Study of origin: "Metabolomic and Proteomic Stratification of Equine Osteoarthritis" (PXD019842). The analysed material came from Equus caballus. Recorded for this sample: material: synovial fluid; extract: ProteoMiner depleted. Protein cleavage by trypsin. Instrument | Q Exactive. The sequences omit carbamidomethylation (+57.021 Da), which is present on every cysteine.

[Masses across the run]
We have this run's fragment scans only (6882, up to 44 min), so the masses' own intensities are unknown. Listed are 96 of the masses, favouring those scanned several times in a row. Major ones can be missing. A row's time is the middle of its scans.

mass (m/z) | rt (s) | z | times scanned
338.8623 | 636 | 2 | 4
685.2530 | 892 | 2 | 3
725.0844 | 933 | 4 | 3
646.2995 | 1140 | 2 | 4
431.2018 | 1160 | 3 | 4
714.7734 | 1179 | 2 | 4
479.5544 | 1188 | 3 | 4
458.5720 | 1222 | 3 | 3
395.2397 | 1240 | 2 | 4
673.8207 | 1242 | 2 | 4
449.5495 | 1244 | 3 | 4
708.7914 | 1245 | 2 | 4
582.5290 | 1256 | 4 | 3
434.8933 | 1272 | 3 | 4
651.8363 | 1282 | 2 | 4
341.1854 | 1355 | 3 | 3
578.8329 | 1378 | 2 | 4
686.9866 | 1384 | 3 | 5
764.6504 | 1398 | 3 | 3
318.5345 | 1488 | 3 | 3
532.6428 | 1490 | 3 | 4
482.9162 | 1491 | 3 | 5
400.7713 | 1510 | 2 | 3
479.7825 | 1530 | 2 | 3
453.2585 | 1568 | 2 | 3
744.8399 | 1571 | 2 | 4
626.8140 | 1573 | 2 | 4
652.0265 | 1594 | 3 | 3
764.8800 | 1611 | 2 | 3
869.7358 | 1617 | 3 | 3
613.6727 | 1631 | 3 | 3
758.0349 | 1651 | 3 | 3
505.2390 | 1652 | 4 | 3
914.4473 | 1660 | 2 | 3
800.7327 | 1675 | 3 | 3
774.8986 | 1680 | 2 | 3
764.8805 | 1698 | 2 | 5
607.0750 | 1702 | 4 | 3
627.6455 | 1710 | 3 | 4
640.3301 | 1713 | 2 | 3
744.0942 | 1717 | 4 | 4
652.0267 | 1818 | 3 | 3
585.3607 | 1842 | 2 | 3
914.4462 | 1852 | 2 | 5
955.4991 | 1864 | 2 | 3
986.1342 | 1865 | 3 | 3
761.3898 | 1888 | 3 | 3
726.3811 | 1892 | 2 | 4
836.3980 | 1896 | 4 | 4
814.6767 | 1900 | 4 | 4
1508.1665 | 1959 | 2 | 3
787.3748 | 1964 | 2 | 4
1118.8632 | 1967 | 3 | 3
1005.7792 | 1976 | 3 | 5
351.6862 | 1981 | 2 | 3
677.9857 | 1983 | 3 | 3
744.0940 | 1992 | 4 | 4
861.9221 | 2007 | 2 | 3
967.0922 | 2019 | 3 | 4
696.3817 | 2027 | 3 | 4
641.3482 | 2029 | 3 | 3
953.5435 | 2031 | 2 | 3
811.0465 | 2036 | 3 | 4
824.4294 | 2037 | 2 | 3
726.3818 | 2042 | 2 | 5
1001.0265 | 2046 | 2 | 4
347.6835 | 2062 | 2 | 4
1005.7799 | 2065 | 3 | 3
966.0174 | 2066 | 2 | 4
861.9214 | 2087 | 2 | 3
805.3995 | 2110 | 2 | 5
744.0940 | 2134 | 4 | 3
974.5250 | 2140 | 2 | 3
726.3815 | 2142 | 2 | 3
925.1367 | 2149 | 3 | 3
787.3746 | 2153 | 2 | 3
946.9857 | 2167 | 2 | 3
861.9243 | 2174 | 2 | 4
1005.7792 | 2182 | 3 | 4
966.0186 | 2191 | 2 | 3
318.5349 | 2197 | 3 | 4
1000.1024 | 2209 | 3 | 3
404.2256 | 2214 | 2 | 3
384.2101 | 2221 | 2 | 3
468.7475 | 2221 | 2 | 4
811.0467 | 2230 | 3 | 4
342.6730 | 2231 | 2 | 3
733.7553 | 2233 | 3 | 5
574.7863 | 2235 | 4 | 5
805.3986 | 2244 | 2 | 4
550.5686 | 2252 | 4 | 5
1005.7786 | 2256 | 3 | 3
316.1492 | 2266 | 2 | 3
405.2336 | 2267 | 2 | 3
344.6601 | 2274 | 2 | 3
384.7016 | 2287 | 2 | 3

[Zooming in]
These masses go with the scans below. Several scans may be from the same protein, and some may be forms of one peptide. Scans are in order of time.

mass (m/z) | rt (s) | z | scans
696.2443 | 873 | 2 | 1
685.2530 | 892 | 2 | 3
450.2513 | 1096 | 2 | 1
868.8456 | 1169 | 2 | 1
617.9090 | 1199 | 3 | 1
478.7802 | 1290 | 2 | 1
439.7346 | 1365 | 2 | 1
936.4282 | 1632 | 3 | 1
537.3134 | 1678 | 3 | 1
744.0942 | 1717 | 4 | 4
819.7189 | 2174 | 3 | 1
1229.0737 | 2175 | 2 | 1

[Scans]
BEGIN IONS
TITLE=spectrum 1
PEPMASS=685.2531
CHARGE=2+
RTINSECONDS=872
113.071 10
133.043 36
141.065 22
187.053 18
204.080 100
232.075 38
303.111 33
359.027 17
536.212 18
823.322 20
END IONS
Leading candidate: CAADESAENCDK (90%)
Source protein: Albumin (ALB, P35747)
Peak assignments: 133.043: a1, 204.080: a2, 232.075: b2, 303.111: b3, 536.212: y4, 823.322: y7

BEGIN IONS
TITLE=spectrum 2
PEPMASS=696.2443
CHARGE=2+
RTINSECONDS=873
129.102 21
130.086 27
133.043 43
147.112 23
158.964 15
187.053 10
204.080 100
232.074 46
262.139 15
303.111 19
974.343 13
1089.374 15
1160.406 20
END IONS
Leading candidate: CAADESAENCDK with a sodium ion in place of a proton (+21.982 Da); the site is not settled (40%)
Source protein: Albumin (ALB, P35747), if the peptide is right
Peak assignments: 129.102: y1-H2O, 130.086: y1-NH3, 133.043: a1, 147.112: y1, 204.080: a2, 232.074: b2, 262.139: y2, 303.111: b3, 974.343: y8, 1089.374: y9, 1160.406: y10

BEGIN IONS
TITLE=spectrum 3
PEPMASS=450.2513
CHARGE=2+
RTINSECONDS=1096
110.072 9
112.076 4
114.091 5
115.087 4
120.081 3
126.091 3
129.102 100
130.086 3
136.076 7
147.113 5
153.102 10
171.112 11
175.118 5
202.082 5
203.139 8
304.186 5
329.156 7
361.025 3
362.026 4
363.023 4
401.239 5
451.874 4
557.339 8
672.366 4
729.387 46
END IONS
Leading candidate: LGGDLATPR (99%)
Source protein: Endosialin (CD248, A0A3Q2HA78)
Peak assignments: 153.102: b2-H2O, 171.112: b2, 175.118: y1, 557.339: y5, 672.366: y6, 729.387: y7

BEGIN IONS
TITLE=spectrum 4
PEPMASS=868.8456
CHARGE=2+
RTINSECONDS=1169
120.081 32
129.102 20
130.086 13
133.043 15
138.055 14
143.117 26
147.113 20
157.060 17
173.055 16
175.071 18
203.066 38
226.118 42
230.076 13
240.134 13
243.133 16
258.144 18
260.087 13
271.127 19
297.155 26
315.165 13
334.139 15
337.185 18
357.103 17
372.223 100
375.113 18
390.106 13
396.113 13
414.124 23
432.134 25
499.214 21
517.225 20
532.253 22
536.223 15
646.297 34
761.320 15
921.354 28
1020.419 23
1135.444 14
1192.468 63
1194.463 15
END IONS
Leading candidate: SDGDGIGDVCDNCPQK (99%)
Source protein: Cartilage oligomeric matrix protein (COMP, F6U3D3)
Peak assignments: 129.102: y1-H2O, 130.086: y1-NH3, 133.043: immonium C(cam), 147.113: y1, 173.055: internal DG, 175.071: a2, 203.066: b2, 226.118: internal PQ, 230.076: internal DN, 258.144: y2-NH3, 260.087: b3, 357.103: b4-H2O, 372.223: y3, 375.113: b4, 390.106: internal CDN, 414.124: b5-H2O, 432.134: b5, 532.253: y4, 646.297: y5, 761.320: y6, 921.354: y7, 1020.419: y8, 1135.444: y9, 1192.468: y10

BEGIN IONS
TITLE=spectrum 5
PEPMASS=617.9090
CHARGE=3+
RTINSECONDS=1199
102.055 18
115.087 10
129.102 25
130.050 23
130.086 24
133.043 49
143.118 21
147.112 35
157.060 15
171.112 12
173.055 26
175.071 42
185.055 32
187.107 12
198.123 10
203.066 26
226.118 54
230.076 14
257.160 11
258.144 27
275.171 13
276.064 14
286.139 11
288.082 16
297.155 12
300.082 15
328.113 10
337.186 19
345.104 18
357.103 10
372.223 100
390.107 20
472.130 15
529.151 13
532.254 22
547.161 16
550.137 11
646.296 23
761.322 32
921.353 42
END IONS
Relative to scan 4, this peptide measures about 115.03 Da heavier. Shared peaks include scan 4's y1, y3, y4, y5, y6 and y7. Shifted by that mass: scan 4's b5 to 547.161 (b6 here).
Leading candidate: DSDGDGIGDVCDNCPQK (99%)
Source protein: Cartilage oligomeric matrix protein (COMP, F6U3D3)
Peak assignments: 129.102: y1-H2O, 130.086: y1-NH3, 133.043: immonium C(cam), 143.118: internal GI-CO, 147.112: y1, 171.112: internal GI, 173.055: internal DG, 175.071: a2, 185.055: b2-H2O, 198.123: internal PQ-CO, 203.066: b2, 226.118: internal PQ, 230.076: internal DN, 257.160: y2-H2O, 258.144: y2-NH3, 275.171: y2, 276.064: internal CD, 286.139: internal DGI, 288.082: internal DGD, 300.082: b3-H2O, 345.104: internal DGDG, 357.103: b4-H2O, 372.223: y3, 390.107: internal CDN, 472.130: b5-H2O, 529.151: b6-H2O, 532.254: y4, 547.161: b6, 550.137: internal CDNC, 646.296: y5, 761.322: y6, 921.353: y7

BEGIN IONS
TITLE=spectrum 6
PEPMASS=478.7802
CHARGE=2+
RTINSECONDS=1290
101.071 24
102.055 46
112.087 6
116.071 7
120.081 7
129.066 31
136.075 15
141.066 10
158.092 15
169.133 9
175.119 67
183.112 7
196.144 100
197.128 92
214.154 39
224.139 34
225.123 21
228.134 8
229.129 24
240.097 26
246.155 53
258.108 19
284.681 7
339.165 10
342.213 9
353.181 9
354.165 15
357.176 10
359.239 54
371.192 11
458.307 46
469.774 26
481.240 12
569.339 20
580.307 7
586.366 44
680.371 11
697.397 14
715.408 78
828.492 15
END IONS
Leading candidate: QLEQVIAR (99%)
Source protein: Fibrinogen alpha chain (FGA, A0A3Q2HTG2)
Peak assignments: 101.071: a1, 102.055: immonium E, 112.087: immonium R-NH3, 158.092: y1-NH3, 175.119: y1, 214.154: a2, 224.139: b2-H2O, 225.123: b2-NH3, 228.134: internal QV, 229.129: y2-NH3, 240.097: internal EQ-H2O, 246.155: y2, 258.108: internal EQ, 339.165: internal EQV-H2O, 342.213: y3-NH3, 353.181: b3-H2O, 354.165: b3-NH3, 357.176: internal EQV, 359.239: y3, 371.192: b3, 458.307: y4, 469.774: precursor-H2O^2+, 481.240: b4-H2O, 569.339: y5-NH3, 580.307: b5-H2O, 586.366: y5, 697.397: y6-H2O, 715.408: y6, 828.492: y7

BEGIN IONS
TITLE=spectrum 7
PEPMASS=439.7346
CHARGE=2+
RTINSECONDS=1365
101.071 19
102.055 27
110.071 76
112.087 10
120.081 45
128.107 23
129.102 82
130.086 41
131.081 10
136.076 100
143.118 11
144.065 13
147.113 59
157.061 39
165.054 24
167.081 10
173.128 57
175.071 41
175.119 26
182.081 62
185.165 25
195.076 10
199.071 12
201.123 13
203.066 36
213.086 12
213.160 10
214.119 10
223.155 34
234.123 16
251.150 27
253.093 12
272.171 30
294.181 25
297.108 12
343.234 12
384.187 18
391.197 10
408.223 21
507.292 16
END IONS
Leading candidate: EELVNFK (95%)
Source protein: Sorting nexin (SNX5, A0A9L0TA91)
Peak assignments: 102.055: a1, 120.081: immonium F, 129.102: y1-H2O, 130.086: y1-NH3, 147.113: y1, 294.181: y2, 391.197: y3-NH3, 408.223: y3, 507.292: y4

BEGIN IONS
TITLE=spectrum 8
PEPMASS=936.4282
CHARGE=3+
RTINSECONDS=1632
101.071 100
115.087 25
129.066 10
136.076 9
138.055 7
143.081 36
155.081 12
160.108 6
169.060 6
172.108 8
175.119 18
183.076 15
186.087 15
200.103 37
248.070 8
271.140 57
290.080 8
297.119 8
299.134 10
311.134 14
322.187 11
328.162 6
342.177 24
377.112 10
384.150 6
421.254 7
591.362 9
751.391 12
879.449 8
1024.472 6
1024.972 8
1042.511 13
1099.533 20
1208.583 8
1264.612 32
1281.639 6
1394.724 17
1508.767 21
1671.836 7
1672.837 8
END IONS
Leading candidate: unassigned

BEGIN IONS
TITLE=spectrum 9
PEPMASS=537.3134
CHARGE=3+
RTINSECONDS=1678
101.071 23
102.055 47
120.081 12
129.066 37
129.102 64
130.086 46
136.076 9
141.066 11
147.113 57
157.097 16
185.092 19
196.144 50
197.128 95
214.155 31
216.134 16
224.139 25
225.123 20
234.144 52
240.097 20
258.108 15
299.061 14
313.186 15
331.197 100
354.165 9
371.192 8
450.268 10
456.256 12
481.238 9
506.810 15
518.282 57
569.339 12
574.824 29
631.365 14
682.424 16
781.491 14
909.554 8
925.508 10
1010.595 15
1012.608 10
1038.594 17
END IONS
Leading candidate: QLEQVIARDLLPSK (90%)
Source protein: Fibrinogen alpha chain (FGA, A0A3Q2HTG2)
Peak assignments: 101.071: a1, 102.055: immonium E, 129.102: y1-H2O, 130.086: y1-NH3, 147.113: y1, 157.097: y3-H2O^2+, 185.092: internal PS, 214.155: a2, 216.134: y2-H2O, 224.139: b2-H2O, 225.123: b2-NH3, 234.144: y2, 240.097: internal EQ-H2O, 258.108: internal EQ, 313.186: y3-H2O, 331.197: y3, 354.165: b3-NH3, 371.192: b3, 450.268: y8^2+, 456.256: internal IARD, 481.238: b4-H2O, 506.810: y9^2+, 518.282: b9-H2O^2+, 574.824: b10-H2O^2+, 631.365: b11-H2O^2+, 1012.608: y9

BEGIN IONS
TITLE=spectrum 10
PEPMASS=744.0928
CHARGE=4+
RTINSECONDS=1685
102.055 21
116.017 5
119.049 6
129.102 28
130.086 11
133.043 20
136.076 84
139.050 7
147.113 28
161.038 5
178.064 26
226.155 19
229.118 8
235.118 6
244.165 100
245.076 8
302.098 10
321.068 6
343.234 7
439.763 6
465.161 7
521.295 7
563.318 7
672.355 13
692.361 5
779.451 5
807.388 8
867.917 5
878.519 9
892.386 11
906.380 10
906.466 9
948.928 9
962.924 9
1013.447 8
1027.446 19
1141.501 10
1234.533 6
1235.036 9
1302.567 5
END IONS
Leading candidate: CCTDSLAERRPCFSALELDEGYVPK (90%)
Source protein: Albumin (ALB, P35747)
Peak assignments: 102.055: immonium E, 129.102: y1-H2O, 130.086: y1-NH3, 133.043: a1, 136.076: immonium Y, 147.113: y1, 226.155: y2-H2O, 229.118: internal LD, 244.165: y2, 245.076: internal DE, 302.098: internal DEG, 321.068: b2, 343.234: y3, 465.161: internal DEGY, 563.318: y5, 692.361: y6, 807.388: y7, 906.380: b15^2+, 962.924: b16^2+, 1027.446: b17^2+, 1141.501: b19^2+, 1234.533: b21^2+, 1235.036: b21^2+ isotope

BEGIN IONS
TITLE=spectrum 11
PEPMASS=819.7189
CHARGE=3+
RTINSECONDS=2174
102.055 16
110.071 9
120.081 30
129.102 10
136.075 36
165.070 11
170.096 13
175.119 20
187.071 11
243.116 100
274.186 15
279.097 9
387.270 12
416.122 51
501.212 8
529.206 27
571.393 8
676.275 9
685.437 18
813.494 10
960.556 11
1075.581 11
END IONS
Leading candidate: [Delta:H(2)C(2)]-NCDLFEEVGEYDFQNALIVR (90%)
Source protein: Albumin (ALB, P35747)
Peak assignments: 102.055: immonium E, 120.081: immonium F, 136.075: immonium Y, 175.119: y1, 187.071: internal GE, 274.186: y2, 279.097: internal YD, 387.270: y3, 416.122: b3, 501.212: a4, 529.206: b4, 571.393: y5, 676.275: b5, 685.437: y6, 813.494: y7, 960.556: y8, 1075.581: y9

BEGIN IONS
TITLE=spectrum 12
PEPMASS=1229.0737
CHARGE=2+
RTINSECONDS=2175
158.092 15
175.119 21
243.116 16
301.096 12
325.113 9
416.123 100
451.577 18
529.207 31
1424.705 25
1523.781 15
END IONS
Leading candidate: [Delta:H(2)C(2)]-NCDLFEEVGEYDFQNALIVR (40%)
Source protein: Albumin (ALB, P35747), if the peptide is right
Peak assignments: 158.092: y1-NH3, 175.119: y1, 301.096: b2, 416.123: b3, 529.207: b4, 1424.705: y12, 1523.781: y13

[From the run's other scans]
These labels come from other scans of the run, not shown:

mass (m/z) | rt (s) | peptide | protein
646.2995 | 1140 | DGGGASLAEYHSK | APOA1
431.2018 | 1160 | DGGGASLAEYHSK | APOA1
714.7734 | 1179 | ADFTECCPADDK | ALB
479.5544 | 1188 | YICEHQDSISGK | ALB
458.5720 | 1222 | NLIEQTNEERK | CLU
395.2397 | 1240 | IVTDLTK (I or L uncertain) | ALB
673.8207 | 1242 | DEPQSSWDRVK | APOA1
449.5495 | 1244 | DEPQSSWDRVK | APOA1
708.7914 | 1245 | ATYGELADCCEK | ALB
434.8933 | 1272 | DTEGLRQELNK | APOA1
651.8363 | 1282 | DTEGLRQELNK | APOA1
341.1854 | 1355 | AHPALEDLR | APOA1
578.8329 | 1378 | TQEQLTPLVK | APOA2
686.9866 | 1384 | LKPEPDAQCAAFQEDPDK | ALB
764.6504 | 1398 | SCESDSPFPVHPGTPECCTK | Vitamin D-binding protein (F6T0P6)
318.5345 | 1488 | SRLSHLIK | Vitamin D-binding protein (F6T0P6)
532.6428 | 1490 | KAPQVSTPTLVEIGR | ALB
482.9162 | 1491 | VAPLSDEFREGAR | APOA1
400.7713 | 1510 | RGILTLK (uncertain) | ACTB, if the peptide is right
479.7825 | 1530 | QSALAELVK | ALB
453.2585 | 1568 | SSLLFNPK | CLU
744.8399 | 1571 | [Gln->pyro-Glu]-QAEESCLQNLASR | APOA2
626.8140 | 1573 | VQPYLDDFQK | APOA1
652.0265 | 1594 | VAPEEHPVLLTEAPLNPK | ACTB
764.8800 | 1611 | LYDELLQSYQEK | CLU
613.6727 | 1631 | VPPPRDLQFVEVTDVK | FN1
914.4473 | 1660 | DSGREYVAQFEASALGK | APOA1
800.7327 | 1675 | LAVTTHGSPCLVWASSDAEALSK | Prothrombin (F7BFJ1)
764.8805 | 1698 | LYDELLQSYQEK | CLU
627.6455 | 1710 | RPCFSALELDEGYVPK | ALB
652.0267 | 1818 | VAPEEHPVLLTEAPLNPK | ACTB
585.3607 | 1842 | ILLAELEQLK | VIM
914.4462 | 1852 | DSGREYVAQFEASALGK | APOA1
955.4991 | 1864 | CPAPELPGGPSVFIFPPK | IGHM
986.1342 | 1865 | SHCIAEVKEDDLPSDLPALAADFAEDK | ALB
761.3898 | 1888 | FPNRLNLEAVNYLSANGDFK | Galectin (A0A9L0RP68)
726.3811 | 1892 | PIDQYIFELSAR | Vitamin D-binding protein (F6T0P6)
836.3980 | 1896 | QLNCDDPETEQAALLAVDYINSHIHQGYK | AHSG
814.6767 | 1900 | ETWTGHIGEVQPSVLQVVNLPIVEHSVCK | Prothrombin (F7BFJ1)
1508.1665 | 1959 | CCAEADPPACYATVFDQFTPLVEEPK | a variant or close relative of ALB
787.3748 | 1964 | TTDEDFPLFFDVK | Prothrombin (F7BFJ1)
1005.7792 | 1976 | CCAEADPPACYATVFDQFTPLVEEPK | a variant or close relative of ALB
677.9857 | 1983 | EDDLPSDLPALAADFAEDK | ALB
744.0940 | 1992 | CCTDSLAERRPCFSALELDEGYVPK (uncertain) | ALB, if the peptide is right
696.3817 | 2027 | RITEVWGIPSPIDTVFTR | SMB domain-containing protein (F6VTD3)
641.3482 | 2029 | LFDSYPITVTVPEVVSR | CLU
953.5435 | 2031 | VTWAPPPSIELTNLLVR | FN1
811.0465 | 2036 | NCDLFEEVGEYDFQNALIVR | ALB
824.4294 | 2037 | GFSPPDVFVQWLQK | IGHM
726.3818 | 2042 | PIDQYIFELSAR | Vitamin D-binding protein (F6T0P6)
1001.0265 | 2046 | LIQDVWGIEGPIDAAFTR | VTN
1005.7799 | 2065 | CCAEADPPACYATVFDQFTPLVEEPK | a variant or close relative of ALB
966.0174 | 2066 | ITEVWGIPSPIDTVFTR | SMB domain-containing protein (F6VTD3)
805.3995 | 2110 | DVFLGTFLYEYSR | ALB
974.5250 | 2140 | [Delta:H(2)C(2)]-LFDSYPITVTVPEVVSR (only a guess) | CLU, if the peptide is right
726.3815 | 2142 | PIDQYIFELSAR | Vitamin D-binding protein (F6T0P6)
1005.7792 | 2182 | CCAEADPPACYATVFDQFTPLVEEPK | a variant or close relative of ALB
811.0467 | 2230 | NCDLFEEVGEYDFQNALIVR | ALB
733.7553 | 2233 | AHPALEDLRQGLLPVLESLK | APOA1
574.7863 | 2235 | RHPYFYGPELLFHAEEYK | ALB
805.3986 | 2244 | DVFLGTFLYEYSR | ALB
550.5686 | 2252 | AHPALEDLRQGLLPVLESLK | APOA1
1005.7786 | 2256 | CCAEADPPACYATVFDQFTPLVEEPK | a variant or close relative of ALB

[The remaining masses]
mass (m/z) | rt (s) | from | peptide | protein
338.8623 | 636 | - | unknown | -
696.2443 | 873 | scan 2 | CAADESAENCDK with a sodium ion in place of a proton (+21.982 Da) (unlocalised) (only a guess) | ALB, if the peptide is right
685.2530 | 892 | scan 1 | CAADESAENCDK | ALB
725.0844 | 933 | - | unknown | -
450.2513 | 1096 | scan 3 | LGGDLATPR | CD248
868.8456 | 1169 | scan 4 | SDGDGIGDVCDNCPQK | COMP
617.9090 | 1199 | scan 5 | DSDGDGIGDVCDNCPQK | COMP
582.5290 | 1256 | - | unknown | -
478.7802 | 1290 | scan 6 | QLEQVIAR | FGA
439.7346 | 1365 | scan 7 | EELVNFK | SNX5
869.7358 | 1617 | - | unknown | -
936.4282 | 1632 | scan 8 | unknown | -
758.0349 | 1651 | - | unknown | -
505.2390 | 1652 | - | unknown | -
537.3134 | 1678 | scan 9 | QLEQVIARDLLPSK | FGA
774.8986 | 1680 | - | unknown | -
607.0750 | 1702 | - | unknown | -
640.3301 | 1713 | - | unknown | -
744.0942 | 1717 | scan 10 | CCTDSLAERRPCFSALELDEGYVPK | ALB
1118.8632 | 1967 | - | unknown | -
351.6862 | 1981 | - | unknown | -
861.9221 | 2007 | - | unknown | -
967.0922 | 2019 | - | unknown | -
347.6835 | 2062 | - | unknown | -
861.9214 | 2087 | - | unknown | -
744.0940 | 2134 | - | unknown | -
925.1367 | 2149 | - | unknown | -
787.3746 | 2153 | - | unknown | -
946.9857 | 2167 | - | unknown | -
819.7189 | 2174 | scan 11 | [Delta:H(2)C(2)]-NCDLFEEVGEYDFQNALIVR | ALB
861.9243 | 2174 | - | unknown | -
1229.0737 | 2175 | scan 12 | [Delta:H(2)C(2)]-NCDLFEEVGEYDFQNALIVR (only a guess) | ALB, if the peptide is right
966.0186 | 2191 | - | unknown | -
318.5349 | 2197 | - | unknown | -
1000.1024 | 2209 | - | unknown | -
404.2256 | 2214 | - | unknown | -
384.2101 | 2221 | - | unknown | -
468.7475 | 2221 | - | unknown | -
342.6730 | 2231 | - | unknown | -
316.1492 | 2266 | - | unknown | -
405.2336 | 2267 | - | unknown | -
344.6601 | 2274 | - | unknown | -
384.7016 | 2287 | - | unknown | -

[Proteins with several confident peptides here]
- Scans 1, 10 and 11: 3 peptides of Albumin (ALB, P35747). These scans cover residues 77-88, 414-433 and 499-523 of its 607 residues. Scans 2 and 12 may belong here too.
- Scans 4 and 5: 2 peptides of Cartilage oligomeric matrix protein (COMP, F6U3D3). These scans cover residues 401-417 of its 761 residues.
- Scans 6 and 9: 2 peptides of Fibrinogen alpha chain (FGA, A0A3Q2HTG2). These scans cover residues 200-213 of its 733 residues.